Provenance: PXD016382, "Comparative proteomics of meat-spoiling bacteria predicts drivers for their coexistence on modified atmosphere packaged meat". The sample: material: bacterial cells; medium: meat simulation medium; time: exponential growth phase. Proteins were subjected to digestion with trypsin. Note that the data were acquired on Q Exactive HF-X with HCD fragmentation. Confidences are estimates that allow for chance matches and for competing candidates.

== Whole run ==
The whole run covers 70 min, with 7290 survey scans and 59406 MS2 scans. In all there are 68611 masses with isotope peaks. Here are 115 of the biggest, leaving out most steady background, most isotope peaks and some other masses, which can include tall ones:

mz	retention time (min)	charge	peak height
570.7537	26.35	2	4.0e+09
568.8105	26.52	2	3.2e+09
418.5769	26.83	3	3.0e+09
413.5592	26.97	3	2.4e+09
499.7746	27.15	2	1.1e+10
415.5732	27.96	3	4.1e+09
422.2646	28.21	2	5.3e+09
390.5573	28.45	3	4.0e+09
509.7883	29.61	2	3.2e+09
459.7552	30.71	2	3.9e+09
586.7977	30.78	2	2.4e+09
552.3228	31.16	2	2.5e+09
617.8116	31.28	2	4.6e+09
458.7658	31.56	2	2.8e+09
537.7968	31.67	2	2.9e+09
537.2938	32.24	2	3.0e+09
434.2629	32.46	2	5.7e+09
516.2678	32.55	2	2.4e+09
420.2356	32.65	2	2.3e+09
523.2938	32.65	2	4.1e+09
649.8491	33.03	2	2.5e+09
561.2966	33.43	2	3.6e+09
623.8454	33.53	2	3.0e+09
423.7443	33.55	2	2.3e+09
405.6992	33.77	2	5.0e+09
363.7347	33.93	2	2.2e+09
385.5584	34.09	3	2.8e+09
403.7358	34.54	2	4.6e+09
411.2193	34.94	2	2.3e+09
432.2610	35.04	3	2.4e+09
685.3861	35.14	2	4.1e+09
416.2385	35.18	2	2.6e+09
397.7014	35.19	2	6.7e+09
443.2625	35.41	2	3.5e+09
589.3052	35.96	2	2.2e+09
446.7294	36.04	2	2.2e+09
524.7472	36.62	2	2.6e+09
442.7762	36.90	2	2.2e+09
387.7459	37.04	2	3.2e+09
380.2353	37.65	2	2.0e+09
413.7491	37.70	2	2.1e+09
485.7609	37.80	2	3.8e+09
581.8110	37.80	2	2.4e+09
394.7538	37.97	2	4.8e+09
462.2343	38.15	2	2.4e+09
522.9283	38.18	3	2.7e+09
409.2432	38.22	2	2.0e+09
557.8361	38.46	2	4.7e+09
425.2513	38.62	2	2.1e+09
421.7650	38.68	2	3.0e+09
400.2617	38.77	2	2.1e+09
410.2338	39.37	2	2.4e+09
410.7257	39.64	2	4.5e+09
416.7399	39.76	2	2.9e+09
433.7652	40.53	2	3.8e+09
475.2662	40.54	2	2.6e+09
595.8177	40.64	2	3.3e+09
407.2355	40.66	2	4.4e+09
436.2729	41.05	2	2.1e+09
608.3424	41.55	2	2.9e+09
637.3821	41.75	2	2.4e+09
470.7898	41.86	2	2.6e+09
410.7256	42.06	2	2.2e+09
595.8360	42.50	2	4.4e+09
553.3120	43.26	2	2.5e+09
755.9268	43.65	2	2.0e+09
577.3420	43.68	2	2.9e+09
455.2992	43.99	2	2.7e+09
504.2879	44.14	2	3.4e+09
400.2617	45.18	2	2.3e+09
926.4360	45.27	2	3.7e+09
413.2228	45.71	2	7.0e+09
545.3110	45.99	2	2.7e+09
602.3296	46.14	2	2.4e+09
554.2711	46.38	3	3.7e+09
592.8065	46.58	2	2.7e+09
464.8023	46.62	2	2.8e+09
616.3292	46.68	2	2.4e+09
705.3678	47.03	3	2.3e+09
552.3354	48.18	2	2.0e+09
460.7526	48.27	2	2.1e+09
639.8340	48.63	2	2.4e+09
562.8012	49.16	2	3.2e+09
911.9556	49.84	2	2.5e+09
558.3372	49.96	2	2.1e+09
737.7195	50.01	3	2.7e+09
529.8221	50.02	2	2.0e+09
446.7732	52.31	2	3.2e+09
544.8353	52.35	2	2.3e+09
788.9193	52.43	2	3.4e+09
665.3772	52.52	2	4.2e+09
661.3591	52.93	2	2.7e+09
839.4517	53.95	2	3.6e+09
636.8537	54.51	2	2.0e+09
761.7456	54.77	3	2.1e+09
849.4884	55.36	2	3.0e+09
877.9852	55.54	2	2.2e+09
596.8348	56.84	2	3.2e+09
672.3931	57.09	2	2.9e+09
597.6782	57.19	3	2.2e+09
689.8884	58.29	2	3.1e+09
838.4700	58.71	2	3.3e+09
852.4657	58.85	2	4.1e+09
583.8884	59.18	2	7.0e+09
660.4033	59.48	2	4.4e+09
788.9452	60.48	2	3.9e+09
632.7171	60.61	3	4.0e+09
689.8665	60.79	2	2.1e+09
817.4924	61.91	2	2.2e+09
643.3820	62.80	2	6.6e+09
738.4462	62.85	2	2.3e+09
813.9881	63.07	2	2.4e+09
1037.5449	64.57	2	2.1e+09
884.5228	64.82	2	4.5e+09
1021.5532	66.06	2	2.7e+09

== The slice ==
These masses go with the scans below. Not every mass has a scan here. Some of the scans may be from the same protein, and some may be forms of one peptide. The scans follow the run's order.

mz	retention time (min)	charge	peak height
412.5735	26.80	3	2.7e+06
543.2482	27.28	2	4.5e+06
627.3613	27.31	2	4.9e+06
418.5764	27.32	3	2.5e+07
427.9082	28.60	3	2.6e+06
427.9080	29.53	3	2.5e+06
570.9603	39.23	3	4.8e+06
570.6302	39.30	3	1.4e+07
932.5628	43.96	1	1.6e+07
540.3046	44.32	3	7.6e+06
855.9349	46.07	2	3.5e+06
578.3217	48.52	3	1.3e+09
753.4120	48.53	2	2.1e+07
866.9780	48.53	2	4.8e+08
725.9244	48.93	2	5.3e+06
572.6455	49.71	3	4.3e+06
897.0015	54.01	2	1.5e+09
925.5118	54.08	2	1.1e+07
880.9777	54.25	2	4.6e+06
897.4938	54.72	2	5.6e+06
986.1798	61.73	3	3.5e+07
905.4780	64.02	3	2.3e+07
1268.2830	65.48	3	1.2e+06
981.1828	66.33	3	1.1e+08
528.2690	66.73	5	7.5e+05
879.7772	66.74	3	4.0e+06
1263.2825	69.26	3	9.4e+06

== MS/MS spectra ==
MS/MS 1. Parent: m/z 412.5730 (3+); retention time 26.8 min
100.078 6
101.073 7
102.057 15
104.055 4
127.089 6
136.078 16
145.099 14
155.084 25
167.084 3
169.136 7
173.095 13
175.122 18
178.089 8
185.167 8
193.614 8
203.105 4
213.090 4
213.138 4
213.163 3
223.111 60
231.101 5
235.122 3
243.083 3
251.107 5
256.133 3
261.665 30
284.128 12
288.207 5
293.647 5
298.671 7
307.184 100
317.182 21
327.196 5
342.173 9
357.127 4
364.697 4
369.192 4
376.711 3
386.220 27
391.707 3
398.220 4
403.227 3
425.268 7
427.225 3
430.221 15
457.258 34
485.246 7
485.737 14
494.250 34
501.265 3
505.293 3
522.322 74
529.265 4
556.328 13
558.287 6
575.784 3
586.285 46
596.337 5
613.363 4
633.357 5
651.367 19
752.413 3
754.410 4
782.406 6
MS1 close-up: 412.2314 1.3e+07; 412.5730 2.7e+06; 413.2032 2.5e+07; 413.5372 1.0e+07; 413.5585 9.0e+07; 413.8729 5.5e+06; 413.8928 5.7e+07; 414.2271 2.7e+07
Call: no confident match

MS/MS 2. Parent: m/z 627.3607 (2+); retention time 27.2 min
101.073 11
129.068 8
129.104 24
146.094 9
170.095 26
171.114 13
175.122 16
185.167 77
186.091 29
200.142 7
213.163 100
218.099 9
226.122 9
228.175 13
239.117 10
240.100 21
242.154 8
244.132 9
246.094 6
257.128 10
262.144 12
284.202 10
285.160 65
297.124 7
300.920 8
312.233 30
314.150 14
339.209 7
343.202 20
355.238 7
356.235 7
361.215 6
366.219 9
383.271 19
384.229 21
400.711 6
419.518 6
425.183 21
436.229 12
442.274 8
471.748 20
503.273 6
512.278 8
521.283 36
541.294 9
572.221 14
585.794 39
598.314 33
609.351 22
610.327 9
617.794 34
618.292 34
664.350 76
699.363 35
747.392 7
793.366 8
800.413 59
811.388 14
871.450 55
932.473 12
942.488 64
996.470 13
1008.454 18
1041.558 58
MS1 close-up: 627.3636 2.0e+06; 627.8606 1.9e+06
Call: VIVAATTGGHTAR (0.99)
Assignments: 171.11 int VA; 175.12 y1; 185.17 a2; 213.16 b2; 226.12 int AAT-H2O; 239.12 int HT; 242.15 int VAA; 244.13 int AAT; 284.20 int IVA; 312.23 b3; 343.20 int VAAT; 355.24 int IVAA; 383.27 b4; 400.71 y8^2+; 436.23 y9^2+; 471.75 y10^2+; 512.28 y11-H2O^2+; 521.28 y11^2+; 541.29 y5; 598.31 y6; 699.36 y7; 800.41 y8; 871.45 y9; 942.49 y10; 1041.56 y11

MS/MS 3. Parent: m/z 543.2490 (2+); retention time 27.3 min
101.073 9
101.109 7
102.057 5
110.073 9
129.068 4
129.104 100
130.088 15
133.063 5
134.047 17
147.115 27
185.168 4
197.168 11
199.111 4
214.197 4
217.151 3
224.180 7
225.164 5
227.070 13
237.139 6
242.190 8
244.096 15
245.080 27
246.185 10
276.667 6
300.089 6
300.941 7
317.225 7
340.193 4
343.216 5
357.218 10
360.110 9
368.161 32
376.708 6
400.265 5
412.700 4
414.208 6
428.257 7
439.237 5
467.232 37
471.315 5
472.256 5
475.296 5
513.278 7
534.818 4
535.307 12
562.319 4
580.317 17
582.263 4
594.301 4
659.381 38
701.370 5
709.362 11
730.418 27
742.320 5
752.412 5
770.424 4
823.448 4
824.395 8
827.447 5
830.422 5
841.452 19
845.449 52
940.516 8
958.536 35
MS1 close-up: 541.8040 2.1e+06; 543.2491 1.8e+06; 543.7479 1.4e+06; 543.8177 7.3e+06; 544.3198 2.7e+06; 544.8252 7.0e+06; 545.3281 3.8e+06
Call: TEHVIEDQD (0.99)
Assignments: 101.07 Q immonium; 102.06 E immonium; 110.07 H immonium; 134.05 y1; 244.10 y2-H2O; 245.08 y2-NH3; 360.11 y3-NH3; 368.16 b3; 412.70 b7^2+; 439.24 a4; 467.23 b4; 580.32 b5; 709.36 b6; 824.40 b7

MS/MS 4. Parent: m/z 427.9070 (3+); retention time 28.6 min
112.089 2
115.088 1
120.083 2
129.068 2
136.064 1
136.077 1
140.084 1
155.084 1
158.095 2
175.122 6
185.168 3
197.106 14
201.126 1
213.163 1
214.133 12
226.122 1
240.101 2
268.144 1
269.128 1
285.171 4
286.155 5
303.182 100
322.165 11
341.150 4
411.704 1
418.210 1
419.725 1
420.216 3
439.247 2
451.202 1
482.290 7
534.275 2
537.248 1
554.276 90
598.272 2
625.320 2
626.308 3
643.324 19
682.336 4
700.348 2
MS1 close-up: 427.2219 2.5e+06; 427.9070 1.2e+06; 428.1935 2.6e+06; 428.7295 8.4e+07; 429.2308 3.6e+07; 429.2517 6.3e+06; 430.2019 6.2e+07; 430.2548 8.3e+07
Call: no confident match

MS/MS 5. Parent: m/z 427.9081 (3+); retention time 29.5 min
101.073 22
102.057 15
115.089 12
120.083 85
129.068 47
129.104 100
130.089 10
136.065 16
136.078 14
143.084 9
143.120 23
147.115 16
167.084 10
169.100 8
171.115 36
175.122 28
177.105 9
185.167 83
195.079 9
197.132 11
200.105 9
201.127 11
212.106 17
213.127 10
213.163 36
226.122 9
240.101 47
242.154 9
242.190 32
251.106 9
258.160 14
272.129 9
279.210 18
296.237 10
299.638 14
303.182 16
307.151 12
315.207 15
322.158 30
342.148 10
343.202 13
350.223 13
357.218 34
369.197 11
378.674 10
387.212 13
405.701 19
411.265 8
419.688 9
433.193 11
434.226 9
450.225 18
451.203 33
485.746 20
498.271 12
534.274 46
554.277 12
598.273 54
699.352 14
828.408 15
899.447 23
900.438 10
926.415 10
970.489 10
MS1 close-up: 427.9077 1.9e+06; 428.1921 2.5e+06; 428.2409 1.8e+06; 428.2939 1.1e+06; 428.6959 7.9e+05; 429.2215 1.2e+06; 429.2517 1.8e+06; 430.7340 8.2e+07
Against scan 2, this peptide measures about 28.00 Da heavier. Shared peaks include scan 2's b2 and y1. Moved by the same mass, divided by the ion's charge: scan 2's y8 to 828.41, y9 to 899.45, y9^2+ to 450.23, y10 to 970.49, y10^2+ to 485.75.
Call: VIVAAT(+27.99)TGGHTAR (0.75); else VIVAATTGGHT(+27.99)AR (0.05); else VIVAATT(+27.99)GGHTAR (0.05)
Too few site-determining ions to place the modification firmly.
Assignments, assuming the first: 175.12 y1; 185.17 a2; 213.16 b2; 242.15 int VAA; 272.13 int AAT(+27.99); 405.70 y8-H2O^2+; 450.23 y9^2+; 485.75 y10^2+; 828.41 y8; 899.45 y9; 970.49 y10

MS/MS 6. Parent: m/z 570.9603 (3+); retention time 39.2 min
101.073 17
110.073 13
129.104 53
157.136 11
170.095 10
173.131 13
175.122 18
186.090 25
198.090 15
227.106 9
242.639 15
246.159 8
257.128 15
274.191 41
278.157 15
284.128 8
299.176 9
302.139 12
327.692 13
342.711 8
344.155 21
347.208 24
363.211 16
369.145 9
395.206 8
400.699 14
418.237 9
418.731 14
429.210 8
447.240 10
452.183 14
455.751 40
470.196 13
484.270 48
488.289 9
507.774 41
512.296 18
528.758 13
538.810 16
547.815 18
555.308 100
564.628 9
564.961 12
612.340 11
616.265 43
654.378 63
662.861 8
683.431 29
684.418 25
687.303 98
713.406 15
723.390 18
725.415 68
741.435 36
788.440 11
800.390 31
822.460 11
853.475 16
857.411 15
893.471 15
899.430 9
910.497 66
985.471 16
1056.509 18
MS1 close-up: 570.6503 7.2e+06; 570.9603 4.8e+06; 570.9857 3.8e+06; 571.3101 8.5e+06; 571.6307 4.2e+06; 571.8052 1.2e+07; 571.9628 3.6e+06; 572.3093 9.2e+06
Call: (-17.03)-QSSTTEAIGQAVAHTAR (0.99)
Assignments: 101.07 Q immonium; 110.07 H immonium; 175.12 y1; 186.09 int GQ; 242.64 y4^2+; 246.16 y2; 257.13 int GQA; 278.16 y5^2+; 284.13 int TEA-H2O; 299.18 int IGQ; 302.14 int TEA; 327.69 y6^2+; 347.21 y3; 363.21 y7^2+; 369.15 b4-H2O; 418.24 y8-H2O^2+; 418.73 y8-NH3^2+; 447.24 y9-NH3^2+; 455.75 y9^2+; 470.20 b5-H2O; 484.27 y4; 512.30 y10^2+; 538.81 y11-H2O^2+; 547.82 y11^2+; 555.31 y5; 564.96 precursor-H2O^3+; 612.34 y12^2+; 654.38 y6; 662.86 y13^2+; 725.42 y7; 853.48 y8; 893.47 y9-NH3; 910.50 y9
Probable co-eluting peptide: TVGHVTQVM(+15.99)GPVVDVR/3 at m/z 570.64, with 274.19 y2; 395.21 b4; 488.29 y4; 684.42 y6; 723.39 b7; 741.44 y7; 822.46 b8

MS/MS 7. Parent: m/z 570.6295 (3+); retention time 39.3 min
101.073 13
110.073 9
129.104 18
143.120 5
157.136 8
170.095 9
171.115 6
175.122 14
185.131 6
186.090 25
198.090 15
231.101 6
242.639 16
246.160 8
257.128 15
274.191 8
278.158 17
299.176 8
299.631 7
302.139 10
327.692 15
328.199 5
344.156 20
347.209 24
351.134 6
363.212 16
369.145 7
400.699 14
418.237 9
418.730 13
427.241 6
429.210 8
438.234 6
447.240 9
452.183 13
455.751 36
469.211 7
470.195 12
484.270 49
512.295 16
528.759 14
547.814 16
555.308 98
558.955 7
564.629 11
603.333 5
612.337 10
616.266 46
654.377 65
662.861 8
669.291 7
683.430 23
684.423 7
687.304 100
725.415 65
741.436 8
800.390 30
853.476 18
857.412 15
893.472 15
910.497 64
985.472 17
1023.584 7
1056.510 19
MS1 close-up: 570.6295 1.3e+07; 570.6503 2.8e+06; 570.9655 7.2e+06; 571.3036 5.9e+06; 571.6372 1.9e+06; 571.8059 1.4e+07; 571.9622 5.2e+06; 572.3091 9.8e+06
Call: QSST(-18.01)TEAIGQAVAHTAR (0.45); else QSS(-18.01)TTEAIGQAVAHTAR (0.25); else QS(-18.01)STTEAIGQAVAHTAR (0.20)
Too few site-determining ions to place the modification firmly.
Assignments, assuming the first: 101.07 a1; 110.07 H immonium; 143.12 int IG-CO; 157.14 int AI-CO; 171.12 int IG; 175.12 y1; 185.13 int AI; 186.09 int GQ; 198.09 b2-H2O; 231.10 int TE; 242.64 y4^2+; 246.16 y2; 257.13 int GQA; 278.16 y5^2+; 299.18 int IGQ; 302.14 int TEA; 327.69 y6^2+; 347.21 y3; 363.21 y7^2+; 369.15 b4-NH3; 418.24 y8-H2O^2+; 418.73 y8-NH3^2+; 427.24 y8^2+; 447.24 y9-NH3^2+; 455.75 y9^2+; 469.21 b5-H2O; 470.20 b5-NH3; 484.27 y4; 512.30 y10^2+; 547.81 y11^2+; 555.31 y5; 564.63 precursor-H2O^3+; 603.33 y12-H2O^2+; 612.34 y12^2+; 616.27 b6; 654.38 y6; 662.86 y13^2+; 669.29 b7-H2O; 687.30 b7; 725.42 y7; 800.39 b8; 853.48 y8; 857.41 b9; 893.47 y9-NH3; 910.50 y9; 985.47 b10; 1023.58 y10; 1056.51 b11

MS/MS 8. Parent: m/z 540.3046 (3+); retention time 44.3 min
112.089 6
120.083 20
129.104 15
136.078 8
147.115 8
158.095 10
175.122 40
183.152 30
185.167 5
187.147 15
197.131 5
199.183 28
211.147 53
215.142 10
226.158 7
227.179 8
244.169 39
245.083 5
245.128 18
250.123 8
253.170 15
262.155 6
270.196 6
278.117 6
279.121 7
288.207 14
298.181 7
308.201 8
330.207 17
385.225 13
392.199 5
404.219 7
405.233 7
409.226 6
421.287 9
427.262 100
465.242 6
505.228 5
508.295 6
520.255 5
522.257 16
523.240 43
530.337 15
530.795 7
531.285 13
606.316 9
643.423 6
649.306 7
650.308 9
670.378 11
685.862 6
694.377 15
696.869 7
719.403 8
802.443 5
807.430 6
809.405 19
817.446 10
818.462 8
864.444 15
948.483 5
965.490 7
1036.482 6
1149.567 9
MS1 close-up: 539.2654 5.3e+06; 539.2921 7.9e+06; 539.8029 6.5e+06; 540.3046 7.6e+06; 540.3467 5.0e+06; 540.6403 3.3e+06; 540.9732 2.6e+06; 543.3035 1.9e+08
Call: ILDEENAAHVGIIPK (0.60)
Assignments: 129.10 y1-H2O; 147.12 y1; 199.18 a2; 226.16 y2-H2O; 227.18 b2; 244.17 y2; 696.87 y13^2+; 1149.57 b11

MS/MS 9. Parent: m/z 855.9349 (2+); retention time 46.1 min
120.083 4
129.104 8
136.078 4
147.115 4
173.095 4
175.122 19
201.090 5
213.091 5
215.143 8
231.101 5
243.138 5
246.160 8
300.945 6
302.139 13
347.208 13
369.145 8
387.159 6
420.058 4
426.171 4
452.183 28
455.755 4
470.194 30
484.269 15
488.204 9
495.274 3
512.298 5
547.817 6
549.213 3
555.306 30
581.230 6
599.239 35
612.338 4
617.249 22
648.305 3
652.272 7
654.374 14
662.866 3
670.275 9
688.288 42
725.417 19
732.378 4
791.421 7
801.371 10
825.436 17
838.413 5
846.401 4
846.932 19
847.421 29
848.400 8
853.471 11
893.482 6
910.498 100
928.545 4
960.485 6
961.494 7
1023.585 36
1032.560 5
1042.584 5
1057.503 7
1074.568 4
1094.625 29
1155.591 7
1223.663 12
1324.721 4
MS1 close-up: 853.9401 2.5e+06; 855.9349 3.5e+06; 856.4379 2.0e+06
Same neutral mass as scan 6, in a different charge state, but 7 min later. The peaks in common include scan 6's y7, y8, y9, y9^2+, y10^2+, y11^2+, y12^2+ and y13^2+.
Call: (-17.03)-QSSTTEAIGQAVAHTAR (0.99)
Assignments: 173.10 int TA; 175.12 y1; 201.09 int EA; 213.09 int TE-H2O; 231.10 int TE; 246.16 y2; 302.14 int TEA; 347.21 y3; 369.15 b4-H2O; 387.16 b4; 455.76 y9^2+; 470.19 b5-H2O; 484.27 y4; 488.20 b5; 512.30 y10^2+; 547.82 y11^2+; 555.31 y5; 599.24 b6-H2O; 612.34 y12^2+; 617.25 b6; 654.37 y6; 662.87 y13^2+; 670.28 b7-H2O; 688.29 b7; 725.42 y7; 791.42 y16-H2O^2+; 801.37 b8; 846.93 precursor-H2O^2+; 847.42 precursor-NH3^2+; 853.47 y8; 893.48 y9-NH3; 910.50 y9; 1023.59 y10; 1057.50 b11; 1094.63 y11; 1223.66 y12; 1324.72 y13

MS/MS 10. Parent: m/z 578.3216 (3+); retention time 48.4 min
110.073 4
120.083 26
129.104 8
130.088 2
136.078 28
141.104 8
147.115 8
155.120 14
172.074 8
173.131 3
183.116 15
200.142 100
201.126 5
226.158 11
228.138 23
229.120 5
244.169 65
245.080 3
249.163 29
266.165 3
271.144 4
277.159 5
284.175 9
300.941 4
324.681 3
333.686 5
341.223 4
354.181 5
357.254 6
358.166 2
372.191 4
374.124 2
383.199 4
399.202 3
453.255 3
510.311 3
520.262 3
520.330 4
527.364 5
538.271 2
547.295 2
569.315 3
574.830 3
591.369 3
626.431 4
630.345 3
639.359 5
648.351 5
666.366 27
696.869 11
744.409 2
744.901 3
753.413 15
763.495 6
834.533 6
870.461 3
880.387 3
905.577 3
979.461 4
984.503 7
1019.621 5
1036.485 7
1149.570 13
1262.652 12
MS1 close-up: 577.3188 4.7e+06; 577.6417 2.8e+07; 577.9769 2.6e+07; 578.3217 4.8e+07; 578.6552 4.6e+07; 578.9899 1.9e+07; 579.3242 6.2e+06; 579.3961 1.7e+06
Call: NILDEENAAHVGIIPK (0.99)
Assignments: 110.07 H immonium; 129.10 y1-H2O; 130.09 y1-NH3; 147.12 y1; 200.14 a2; 201.13 int LD-CO; 226.16 y2-H2O; 228.14 b2; 229.12 int LD; 244.17 y2; 245.08 int DE; 341.22 b3; 357.25 y3; 358.17 int LDE; 374.12 int DEE; 510.31 y10^2+; 527.36 y5; 574.83 y11^2+; 626.43 y6; 630.35 y12-H2O^2+; 639.36 y12^2+; 696.87 y13^2+; 744.41 y14-H2O^2+; 744.90 y14-NH3^2+; 753.41 y14^2+; 763.50 y7; 834.53 y8; 905.58 y9; 1019.62 y10

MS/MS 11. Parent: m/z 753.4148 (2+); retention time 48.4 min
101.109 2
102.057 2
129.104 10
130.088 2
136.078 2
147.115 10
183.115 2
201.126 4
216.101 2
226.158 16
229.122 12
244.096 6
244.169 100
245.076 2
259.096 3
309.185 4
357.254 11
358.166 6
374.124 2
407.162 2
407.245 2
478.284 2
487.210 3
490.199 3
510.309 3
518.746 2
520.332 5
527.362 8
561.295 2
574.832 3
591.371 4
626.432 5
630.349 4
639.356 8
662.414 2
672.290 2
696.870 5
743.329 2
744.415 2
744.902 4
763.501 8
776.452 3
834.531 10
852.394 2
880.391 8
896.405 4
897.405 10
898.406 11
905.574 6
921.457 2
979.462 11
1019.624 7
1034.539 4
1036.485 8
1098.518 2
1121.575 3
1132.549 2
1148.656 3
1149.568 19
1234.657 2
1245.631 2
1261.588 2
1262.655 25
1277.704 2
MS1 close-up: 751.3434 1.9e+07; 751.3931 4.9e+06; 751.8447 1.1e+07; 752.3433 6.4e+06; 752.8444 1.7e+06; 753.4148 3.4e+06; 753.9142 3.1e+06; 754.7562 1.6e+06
Against scan 10, this peptide measures about 227.13 Da lighter. The two peak together, so the shorter may have broken off the longer in the ion source. Recurring here: that scan's y5, y6, y8, y9, y10^2+, y11^2+, y12^2+ and y13^2+.
Call: LDEENAAHVGIIPK (0.99)
Assignments: 101.11 K immonium; 102.06 E immonium; 129.10 y1-H2O; 130.09 y1-NH3; 147.12 y1; 201.13 a2; 216.10 int EN-CO; 226.16 y2-H2O; 229.12 b2; 244.10 int EN; 244.17 y2; 259.10 int EE; 357.25 y3; 358.17 b3; 374.12 int DEE; 407.25 int HVGI; 487.21 b4; 510.31 y10^2+; 518.75 b10^2+; 527.36 y5; 574.83 y11^2+; 626.43 y6; 630.35 y12-H2O^2+; 639.36 y12^2+; 672.29 b6; 696.87 y13^2+; 743.33 b7; 744.90 precursor-NH3^2+; 834.53 y8; 852.39 a8; 880.39 b8; 905.57 y9; 979.46 b9; 1036.49 b10; 1121.58 a11; 1132.55 b11-NH3; 1148.66 y11; 1149.57 b11; 1234.66 a12; 1245.63 b12-NH3; 1262.66 b12; 1277.70 y12

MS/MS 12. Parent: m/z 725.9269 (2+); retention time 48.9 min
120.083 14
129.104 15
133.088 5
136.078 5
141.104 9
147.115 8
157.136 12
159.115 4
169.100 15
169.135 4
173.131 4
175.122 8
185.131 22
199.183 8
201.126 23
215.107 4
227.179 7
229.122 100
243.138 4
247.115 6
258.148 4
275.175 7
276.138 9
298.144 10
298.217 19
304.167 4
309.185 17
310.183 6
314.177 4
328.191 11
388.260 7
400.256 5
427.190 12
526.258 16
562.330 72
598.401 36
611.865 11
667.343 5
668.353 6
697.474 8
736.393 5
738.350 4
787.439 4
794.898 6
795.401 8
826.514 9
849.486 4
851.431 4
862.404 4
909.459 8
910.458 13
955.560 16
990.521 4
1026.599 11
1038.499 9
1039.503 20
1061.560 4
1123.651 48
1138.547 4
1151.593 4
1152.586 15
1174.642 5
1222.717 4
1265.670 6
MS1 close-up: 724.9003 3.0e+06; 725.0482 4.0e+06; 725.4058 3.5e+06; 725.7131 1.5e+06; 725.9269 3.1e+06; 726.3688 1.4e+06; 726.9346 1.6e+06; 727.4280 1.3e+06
Call: VEVPAEEVPIIQK (0.99)
Assignments: 129.10 y1-H2O; 141.10 int PA-CO; 147.12 y1; 169.10 int PA; 199.18 int II-CO; 201.13 a2; 227.18 int II; 229.12 b2; 258.15 y2-NH3; 275.18 y2; 298.14 int PAE; 310.18 b3-H2O; 328.19 b3; 388.26 y3; 427.19 int PAEE; 526.26 int PAEEV; 562.33 y10^2+; 598.40 y5; 611.87 y11^2+; 697.47 y6; 826.51 y7; 955.56 y8; 1026.60 y9; 1123.65 y10; 1222.72 y11

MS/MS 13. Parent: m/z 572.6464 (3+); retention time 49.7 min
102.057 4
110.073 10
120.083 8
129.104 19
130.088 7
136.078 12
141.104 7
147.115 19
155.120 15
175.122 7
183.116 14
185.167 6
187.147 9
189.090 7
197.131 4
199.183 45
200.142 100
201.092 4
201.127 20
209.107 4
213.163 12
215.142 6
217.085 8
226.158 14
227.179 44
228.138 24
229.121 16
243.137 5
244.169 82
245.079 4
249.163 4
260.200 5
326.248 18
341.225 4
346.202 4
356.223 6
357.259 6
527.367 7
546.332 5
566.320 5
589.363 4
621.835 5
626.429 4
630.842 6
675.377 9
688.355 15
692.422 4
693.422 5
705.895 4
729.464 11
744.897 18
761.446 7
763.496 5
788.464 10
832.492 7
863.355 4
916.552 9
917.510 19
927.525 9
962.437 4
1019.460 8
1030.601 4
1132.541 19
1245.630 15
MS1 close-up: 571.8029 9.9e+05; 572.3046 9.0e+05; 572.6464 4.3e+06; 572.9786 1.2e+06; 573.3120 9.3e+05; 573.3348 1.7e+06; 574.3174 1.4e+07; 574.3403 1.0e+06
Relative to scan 10, the neutral mass is about 17.03 Da lighter. The peaks in common include that scan's b2, b3, y1, y2, y3, y5, y6 and y7. Shifted by that mass, divided by the ion's charge: scan 10's y11^2+ to 566.32, y12^2+ to 630.84, y13^2+ to 688.36, y14^2+ to 744.90.
Call: NILDEEN(-17.03)AAHVGIIPK (0.70)
Assignments: 102.06 E immonium; 110.07 H immonium; 129.10 y1-H2O; 130.09 y1-NH3; 147.12 y1; 200.14 a2; 226.16 y2-H2O; 228.14 b2; 244.17 y2; 341.23 b3; 357.26 y3; 527.37 y5; 566.32 y11^2+; 621.84 y12-H2O^2+; 626.43 y6; 630.84 y12^2+; 688.36 y13^2+; 744.90 y14^2+; 763.50 y7

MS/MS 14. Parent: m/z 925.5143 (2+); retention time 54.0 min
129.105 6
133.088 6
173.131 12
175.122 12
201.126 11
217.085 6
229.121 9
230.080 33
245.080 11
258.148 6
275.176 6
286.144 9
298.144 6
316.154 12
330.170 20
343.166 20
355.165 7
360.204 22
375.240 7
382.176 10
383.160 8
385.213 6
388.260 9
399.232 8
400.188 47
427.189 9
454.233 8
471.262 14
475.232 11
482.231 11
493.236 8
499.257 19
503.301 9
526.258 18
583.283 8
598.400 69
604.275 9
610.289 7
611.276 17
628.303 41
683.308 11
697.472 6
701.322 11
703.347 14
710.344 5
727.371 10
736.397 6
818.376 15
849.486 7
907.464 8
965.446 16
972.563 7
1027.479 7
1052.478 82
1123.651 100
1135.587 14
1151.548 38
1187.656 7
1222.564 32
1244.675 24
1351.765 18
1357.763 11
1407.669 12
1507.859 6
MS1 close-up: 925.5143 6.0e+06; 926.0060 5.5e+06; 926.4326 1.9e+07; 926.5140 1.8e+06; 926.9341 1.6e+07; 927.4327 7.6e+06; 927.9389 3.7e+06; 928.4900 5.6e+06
Call: (+57.02)-GDLGVEVPAEEVPIIQK (0.30); else GD(+57.02)LGVEVPAEEVPIIQK (0.30)
Too few site-determining ions to place the modification firmly.
Assignments, assuming the first: 129.11 y1-H2O; 230.08 b2; 258.15 y2-NH3; 275.18 y2; 286.14 int DLG; 298.14 int PAE; 343.17 b3; 382.18 b4-H2O; 385.21 int DLGV; 388.26 y3; 399.23 int LGVE; 400.19 b4; 427.19 int PAEE; 471.26 a5; 499.26 b5; 526.26 int PAEEV; 598.40 y5; 610.29 b6-H2O; 628.30 b6; 697.47 y6; 727.37 b7; 1123.65 y10; 1351.77 y12; 1507.86 y14

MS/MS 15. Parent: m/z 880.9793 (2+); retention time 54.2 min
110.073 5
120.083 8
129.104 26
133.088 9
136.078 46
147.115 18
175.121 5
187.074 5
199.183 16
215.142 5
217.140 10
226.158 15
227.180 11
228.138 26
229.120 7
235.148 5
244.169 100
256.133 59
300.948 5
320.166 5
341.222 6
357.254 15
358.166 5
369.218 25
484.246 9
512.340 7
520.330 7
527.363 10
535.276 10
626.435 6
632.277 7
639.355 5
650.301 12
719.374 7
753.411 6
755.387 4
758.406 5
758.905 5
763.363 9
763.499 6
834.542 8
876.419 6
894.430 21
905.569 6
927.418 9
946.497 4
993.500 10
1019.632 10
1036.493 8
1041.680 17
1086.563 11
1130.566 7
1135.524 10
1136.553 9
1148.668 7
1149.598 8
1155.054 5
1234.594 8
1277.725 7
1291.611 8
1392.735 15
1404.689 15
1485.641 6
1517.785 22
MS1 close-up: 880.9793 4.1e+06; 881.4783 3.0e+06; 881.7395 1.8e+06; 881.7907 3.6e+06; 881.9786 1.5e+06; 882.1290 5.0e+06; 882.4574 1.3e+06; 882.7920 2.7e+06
Relative to scan 10, this peptide measures about 28.00 Da heavier. Recurring here: that scan's y2, y3, y5, y6, y7, y9, y12^2+ and y14^2+. Moved by the same mass: that scan's b2 to 256.13, b3 to 369.22.
Call: (+27.99)-NILDEENAAHVGIIPK (0.80)
Assignments: 110.07 H immonium; 129.10 y1-H2O; 147.12 y1; 199.18 int IL-CO; 226.16 y2-H2O; 227.18 int IL; 228.14 a2; 229.12 int LD; 244.17 y2; 256.13 b2; 341.22 a3; 357.25 y3; 358.17 int LDE; 369.22 b3; 484.25 b4; 527.36 y5; 626.44 y6; 639.36 y12^2+; 753.41 y14^2+; 763.50 y7; 905.57 y9; 927.42 b8; 1135.52 b10; 1148.67 y11; 1234.59 b11; 1291.61 b12; 1392.74 y13; 1404.69 b13; 1517.79 b14

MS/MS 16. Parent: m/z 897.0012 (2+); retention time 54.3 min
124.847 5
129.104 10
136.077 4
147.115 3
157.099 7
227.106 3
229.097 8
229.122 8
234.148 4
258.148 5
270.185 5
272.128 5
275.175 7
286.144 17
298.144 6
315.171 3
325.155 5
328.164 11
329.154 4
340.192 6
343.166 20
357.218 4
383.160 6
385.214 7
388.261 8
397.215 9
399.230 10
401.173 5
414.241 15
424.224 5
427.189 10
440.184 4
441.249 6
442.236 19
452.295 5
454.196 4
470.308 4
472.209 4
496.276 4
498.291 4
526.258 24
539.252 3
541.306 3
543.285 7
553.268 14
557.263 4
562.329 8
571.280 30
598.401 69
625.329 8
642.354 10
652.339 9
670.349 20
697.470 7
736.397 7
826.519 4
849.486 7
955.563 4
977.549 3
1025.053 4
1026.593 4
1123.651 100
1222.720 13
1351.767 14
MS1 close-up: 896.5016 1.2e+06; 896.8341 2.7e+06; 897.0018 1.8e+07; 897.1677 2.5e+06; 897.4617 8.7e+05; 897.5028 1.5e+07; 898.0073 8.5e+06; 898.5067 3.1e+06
Against scan 12, the neutral mass is about 342.15 Da heavier. The peaks in common include that scan's y5, y6, y7, y8, y9, y10, y10^2+ and y11. Moved by the same mass: scan 12's b2 to 571.28 (b6 here), b3 to 670.35 (b7 here).
Call: GDLGVEVPAEEVPIIQK (0.99)
Assignments: 129.10 y1-H2O; 147.12 y1; 157.10 int GV; 229.12 int DL; 258.15 a3; 270.19 int LGV; 275.18 y2; 286.14 b3; 298.14 int PAE; 315.17 a4; 325.16 b4-H2O; 343.17 b4; 385.21 int DLGV; 388.26 y3; 397.22 int EVPA; 399.23 int LGVE; 414.24 a5; 424.22 b5-H2O; 427.19 int PAEE; 442.24 b5; 452.30 int PIIQ; 526.26 int PAEEV; 543.29 a6; 553.27 b6-H2O; 562.33 y10^2+; 571.28 b6; 598.40 y5; 642.35 a7; 652.34 b7-H2O; 670.35 b7; 697.47 y6; 826.52 y7; 955.56 y8; 1026.59 y9; 1123.65 y10; 1222.72 y11; 1351.77 y12

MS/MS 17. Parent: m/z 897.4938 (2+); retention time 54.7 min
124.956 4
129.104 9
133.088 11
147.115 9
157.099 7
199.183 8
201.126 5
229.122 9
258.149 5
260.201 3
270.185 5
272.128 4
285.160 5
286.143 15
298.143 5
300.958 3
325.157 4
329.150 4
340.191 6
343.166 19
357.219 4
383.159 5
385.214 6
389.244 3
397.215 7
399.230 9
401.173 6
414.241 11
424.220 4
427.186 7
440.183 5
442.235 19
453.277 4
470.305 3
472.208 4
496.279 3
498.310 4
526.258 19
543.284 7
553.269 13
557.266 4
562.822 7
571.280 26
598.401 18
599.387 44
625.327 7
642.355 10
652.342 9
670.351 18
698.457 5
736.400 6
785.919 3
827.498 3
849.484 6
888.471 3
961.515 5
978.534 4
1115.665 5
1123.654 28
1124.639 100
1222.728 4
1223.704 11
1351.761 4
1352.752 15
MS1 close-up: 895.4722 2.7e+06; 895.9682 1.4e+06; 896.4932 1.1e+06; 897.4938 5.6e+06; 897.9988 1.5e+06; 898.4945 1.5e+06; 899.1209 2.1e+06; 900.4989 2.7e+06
Compared with scan 16, this peptide measures about 0.99 Da heavier. Shared peaks include that scan's b3, b4, b5, b6, b7 and y1. Shifted by that mass: that scan's y3 to 389.24, y5 to 599.39, y6 to 698.46, y7 to 827.50, y10 to 1124.64.
Call: GDLGVEVPAEEVPIIQ(+0.98)K (0.98)
Assignments: 129.10 y1-H2O; 147.12 y1; 157.10 int GV; 201.13 int DL-CO; 229.12 int DL; 258.15 a3; 270.19 int LGV; 286.14 b3; 298.14 int PAE; 325.16 b4-H2O; 343.17 b4; 385.21 int DLGV; 389.24 y3; 397.22 int EVPA; 399.23 int LGVE; 414.24 a5; 427.19 int PAEE; 442.24 b5; 453.28 int PIIQ(+0.98); 526.26 int PAEEV; 543.28 a6; 553.27 b6-H2O; 562.82 y10^2+; 571.28 b6; 599.39 y5; 642.36 a7; 652.34 b7-H2O; 670.35 b7; 698.46 y6; 827.50 y7; 1124.64 y10; 1223.70 y11; 1352.75 y12

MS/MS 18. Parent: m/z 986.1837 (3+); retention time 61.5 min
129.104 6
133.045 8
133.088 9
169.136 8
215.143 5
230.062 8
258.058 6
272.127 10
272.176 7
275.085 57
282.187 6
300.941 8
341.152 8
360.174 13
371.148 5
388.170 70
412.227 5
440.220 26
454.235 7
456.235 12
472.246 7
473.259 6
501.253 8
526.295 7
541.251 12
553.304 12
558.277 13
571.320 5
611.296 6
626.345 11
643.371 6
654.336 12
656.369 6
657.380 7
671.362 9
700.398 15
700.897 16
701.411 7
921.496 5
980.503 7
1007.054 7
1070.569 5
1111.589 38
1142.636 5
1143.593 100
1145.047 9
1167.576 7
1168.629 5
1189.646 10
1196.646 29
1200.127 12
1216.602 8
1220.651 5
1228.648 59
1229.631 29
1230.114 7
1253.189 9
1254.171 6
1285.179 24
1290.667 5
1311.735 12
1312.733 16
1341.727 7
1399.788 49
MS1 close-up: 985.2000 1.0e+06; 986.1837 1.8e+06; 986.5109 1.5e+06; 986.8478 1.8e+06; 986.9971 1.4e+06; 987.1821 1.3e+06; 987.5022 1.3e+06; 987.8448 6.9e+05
Call: C(+57.02)NLLGLPVITATQMLDSM(+15.99)QNNPRPTR (0.30); else C(+57.02)NLLGLPVITATQM(+15.99)LDSMQNNPRPTR (0.05)
Too few site-determining ions to place the modification firmly.
Assignments, assuming the first: 133.05 a1; 258.06 b2-NH3; 275.09 b2; 360.17 a3; 388.17 b3; 473.26 a4; 501.25 b4; 541.25 b5-NH3; 558.28 b5; 643.37 a6; 654.34 b6-NH3; 671.36 b6; 980.50 precursor-NH3^3+; 1111.59 y20-CH4SO^2+; 1143.59 y20^2+; 1196.65 y22-CH4SO^2+; 1200.13 y21^2+; 1216.60 y10; 1228.65 y22^2+; 1253.19 y23-CH4SO^2+; 1285.18 y23^2+; 1341.73 y24^2+

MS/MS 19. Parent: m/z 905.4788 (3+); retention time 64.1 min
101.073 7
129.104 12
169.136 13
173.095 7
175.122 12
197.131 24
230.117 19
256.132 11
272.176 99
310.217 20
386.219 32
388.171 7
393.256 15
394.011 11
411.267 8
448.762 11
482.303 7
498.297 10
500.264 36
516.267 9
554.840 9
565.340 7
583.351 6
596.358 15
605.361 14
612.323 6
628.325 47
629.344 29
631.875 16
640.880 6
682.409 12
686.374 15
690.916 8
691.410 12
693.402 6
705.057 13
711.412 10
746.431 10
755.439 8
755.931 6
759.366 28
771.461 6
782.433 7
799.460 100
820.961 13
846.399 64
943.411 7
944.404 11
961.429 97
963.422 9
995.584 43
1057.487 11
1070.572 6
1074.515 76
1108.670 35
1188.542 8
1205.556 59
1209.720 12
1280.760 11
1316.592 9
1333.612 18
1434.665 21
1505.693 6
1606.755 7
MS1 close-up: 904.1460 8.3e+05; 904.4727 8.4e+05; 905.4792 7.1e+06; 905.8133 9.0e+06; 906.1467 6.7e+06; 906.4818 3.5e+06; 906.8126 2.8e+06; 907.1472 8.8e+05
Call: KC(+57.02)NLLGLPVITATQMLDSMQNNPR (0.99)
Assignments: 101.07 Q immonium; 169.14 int PV-CO; 173.10 int TA; 175.12 y1; 197.13 int PV; 230.12 int TQ; 272.18 y2; 310.22 int LPV; 386.22 y3; 388.17 int C(+57.02)NL; 411.27 int PVIT; 448.76 b8^2+; 482.30 int PVITA; 498.30 b9^2+; 500.26 y4; 516.27 b4; 554.84 b10^2+; 583.35 int PVITAT; 596.36 b11-H2O^2+; 605.36 b11^2+; 612.32 b5-NH3; 628.33 y5; 631.88 b12-H2O^2+; 640.88 b12^2+; 686.37 b6; 691.41 b13^2+; 746.43 b14-H2O^2+; 755.44 b14^2+; 759.37 y6; 771.46 a7; 782.43 b7-NH3; 799.46 b7; 820.96 b15^2+; 846.40 y7; 943.41 y8-H2O; 944.40 y8-NH3; 961.43 y8; 995.58 b9; 1057.49 y9-NH3; 1074.52 y9; 1108.67 b10; 1205.56 y10; 1209.72 b11; 1280.76 b12; 1316.59 y11-NH3; 1333.61 y11; 1434.67 y12; 1505.69 y13; 1606.76 y14

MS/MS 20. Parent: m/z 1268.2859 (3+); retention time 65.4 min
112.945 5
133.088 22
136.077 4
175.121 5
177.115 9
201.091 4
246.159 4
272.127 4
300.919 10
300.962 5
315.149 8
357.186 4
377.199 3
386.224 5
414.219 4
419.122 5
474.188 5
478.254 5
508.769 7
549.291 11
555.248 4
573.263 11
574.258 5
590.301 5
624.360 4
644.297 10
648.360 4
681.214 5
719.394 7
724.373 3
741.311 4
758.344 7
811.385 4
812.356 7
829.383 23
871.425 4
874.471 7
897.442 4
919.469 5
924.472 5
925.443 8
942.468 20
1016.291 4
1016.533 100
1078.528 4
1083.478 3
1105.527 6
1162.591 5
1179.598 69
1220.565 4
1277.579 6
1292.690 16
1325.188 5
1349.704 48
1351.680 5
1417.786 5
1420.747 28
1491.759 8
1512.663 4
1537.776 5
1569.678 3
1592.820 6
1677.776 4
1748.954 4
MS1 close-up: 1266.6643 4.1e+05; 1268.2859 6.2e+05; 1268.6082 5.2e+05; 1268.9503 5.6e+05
Call: AEASDVANAIYDGTDAIM(+15.99)LSGETAAGLYPAEAVATMAR (0.99)
Assignments: 136.08 Y immonium; 175.12 y1; 201.09 b2; 246.16 y2; 272.13 b3; 377.20 y3; 474.19 b5; 478.25 y4; 508.77 y10^2+; 549.29 y5; 555.25 b6-H2O; 573.26 b6; 590.30 y11^2+; 644.30 b7; 648.36 y6; 719.39 y7; 741.31 b8-NH3; 758.34 b8; 812.36 b9-NH3; 829.38 b9; 919.47 y9; 924.47 y19-H2O^2+; 925.44 b10-NH3; 942.47 b10; 1016.53 y10; 1105.53 b11; 1162.59 y11-NH3; 1179.60 y11; 1220.57 b12; 1277.58 b13; 1292.69 y12; 1349.70 y13; 1420.75 y14; 1491.76 y15; 1592.82 y16; 1677.78 b17

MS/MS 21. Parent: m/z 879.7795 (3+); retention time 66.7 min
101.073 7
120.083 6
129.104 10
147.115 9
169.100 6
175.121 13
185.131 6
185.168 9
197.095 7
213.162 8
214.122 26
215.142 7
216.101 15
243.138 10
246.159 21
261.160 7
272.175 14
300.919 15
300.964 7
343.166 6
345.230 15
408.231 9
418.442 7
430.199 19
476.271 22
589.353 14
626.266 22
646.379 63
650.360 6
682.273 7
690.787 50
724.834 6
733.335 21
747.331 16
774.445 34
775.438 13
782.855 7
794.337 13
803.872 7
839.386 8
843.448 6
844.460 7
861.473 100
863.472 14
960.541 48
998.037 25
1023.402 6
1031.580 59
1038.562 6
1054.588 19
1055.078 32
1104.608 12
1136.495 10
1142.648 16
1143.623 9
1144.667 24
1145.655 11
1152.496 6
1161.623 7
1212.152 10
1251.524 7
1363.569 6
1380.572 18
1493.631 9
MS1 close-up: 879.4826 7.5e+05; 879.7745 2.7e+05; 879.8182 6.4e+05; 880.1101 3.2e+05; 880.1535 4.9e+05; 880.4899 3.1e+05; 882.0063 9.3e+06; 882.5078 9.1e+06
Call: IENQEGVDNIDEILAVSQGLMVAR and an aluminium ion in place of three protons (+23.958 Da), position not fixed by the fragments (0.90)
Assignments: 101.07 Q immonium; 175.12 y1; 185.13 int LA; 215.14 a2; 216.10 int SQ; 243.14 b2; 246.16 y2; 343.17 int DNI; 345.23 y3; 476.27 y4; 589.35 y5; 646.38 y6; 774.45 y7; 794.34 b7; 861.47 y8; 960.54 y9; 1023.40 b9; 1031.58 y10; 1136.50 b10; 1144.67 y11; 1251.52 b11; 1380.57 b12

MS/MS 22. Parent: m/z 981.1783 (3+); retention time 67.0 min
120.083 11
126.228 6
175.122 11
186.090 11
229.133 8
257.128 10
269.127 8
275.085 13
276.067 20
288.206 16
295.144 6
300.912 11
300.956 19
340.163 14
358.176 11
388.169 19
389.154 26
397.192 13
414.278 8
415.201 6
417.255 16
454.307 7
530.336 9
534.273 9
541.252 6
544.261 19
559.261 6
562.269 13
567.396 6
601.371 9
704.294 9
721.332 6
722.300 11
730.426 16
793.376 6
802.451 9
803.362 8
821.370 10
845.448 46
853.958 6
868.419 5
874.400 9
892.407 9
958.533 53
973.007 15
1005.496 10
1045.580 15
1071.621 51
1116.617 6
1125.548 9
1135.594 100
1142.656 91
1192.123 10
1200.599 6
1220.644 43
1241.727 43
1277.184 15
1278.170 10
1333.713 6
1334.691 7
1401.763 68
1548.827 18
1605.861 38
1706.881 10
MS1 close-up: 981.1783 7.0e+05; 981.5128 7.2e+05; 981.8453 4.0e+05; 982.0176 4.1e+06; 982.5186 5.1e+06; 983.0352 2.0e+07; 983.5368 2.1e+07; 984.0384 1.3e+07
Call: C(+57.02)N(+0.98)LLGLPVITATQMLDSMQNNPRPTR (0.85)
Assignments: 175.12 y1; 276.07 b2; 389.15 b3; 541.25 b5-H2O; 559.26 b5; 1135.59 y20^2+; 1192.12 y21^2+; 1200.60 y10; 1220.64 y22^2+; 1277.18 y23^2+; 1333.71 y24^2+

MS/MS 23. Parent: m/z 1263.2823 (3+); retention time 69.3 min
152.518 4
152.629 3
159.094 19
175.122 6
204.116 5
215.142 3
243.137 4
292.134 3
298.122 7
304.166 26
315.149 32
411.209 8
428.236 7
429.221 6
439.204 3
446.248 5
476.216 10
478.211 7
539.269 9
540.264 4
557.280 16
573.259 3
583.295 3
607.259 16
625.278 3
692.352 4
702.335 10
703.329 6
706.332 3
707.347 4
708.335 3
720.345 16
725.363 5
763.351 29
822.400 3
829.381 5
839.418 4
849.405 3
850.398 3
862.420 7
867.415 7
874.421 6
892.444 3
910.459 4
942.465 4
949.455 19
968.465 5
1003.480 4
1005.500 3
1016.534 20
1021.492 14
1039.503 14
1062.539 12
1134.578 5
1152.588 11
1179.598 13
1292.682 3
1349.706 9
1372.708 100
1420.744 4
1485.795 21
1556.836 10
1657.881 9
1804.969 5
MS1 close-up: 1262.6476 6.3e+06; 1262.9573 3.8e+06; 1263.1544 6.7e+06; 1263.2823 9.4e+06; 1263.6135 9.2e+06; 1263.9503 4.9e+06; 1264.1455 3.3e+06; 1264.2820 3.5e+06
Call: AEASDVANAIYDGTDAIMLSGETAAGLYPAEAVATMAR with an M+1 precursor (0.60)
Assignments: 175.12 y1; 573.26 b6; 829.38 b9; 942.47 b10; 1016.53 y10; 1179.60 y11; 1292.68 y12; 1349.71 y13; 1420.74 y14

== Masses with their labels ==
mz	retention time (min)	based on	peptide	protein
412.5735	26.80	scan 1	unknown	-
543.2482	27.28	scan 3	TEHVIEDQD	pyk
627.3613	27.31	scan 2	VIVAATTGGHTAR	pyk
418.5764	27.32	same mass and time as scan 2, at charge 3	VIVAATTGGHTAR	pyk
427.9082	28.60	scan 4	unknown	-
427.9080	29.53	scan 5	VIVAAT(+27.99)TGGHTAR (site uncertain)	pyk
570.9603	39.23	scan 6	(-17.03)-QSSTTEAIGQAVAHTAR	pyk
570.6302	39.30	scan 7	QSST(-18.01)TEAIGQAVAHTAR (site uncertain)	pyk
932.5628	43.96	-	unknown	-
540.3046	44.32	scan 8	ILDEENAAHVGIIPK (uncertain)	pyk, if the peptide is right
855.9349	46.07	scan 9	(-17.03)-QSSTTEAIGQAVAHTAR	pyk
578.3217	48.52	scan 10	NILDEENAAHVGIIPK	pyk
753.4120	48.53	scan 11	LDEENAAHVGIIPK	pyk
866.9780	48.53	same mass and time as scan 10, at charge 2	NILDEENAAHVGIIPK	pyk
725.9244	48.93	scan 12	VEVPAEEVPIIQK	pyk
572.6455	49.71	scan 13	NILDEEN(-17.03)AAHVGIIPK (uncertain)	pyk, if the peptide is right
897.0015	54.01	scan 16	GDLGVEVPAEEVPIIQK	pyk
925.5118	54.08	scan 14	(+57.02)-GDLGVEVPAEEVPIIQK (only a guess)	pyk, if the peptide is right
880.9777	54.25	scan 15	(+27.99)-NILDEENAAHVGIIPK (uncertain)	pyk, if the peptide is right
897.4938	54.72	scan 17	GDLGVEVPAEEVPIIQ(+0.98)K	pyk
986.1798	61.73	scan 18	C(+57.02)NLLGLPVITATQMLDSM(+15.99)QNNPRPTR (only a guess)	pyk, if the peptide is right
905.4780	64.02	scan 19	KC(+57.02)NLLGLPVITATQMLDSMQNNPR	pyk
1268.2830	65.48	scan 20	AEASDVANAIYDGTDAIM(+15.99)LSGETAAGLYPAEAVATMAR	pyk
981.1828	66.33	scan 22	C(+57.02)N(+0.98)LLGLPVITATQMLDSMQNNPRPTR	pyk
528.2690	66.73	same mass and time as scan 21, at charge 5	IENQEGVDNIDEILAVSQGLMVAR with an aluminium ion in place of three protons (+23.958 Da) (unlocalised)	pyk
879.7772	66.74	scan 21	IENQEGVDNIDEILAVSQGLMVAR and an aluminium ion in place of three protons (+23.958 Da), position not fixed by the fragments	pyk
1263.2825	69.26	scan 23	AEASDVANAIYDGTDAIMLSGETAAGLYPAEAVATMAR with an M+1 precursor (uncertain)	pyk, if the peptide is right

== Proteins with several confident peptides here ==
- Scans 2, 3, 5, 6, 7, 9, 10, 11, 12, 16, 17, 19, 20, 21 and 22: 11 peptides of Pyruvate kinase (pyk, A0A1D2LXA8). These scans cover residues 206-262, 267-331, 336-344, 353-369 and 375-387 of its 474 residues. Scans 8, 13, 14, 15, 18 and 23 may belong here too.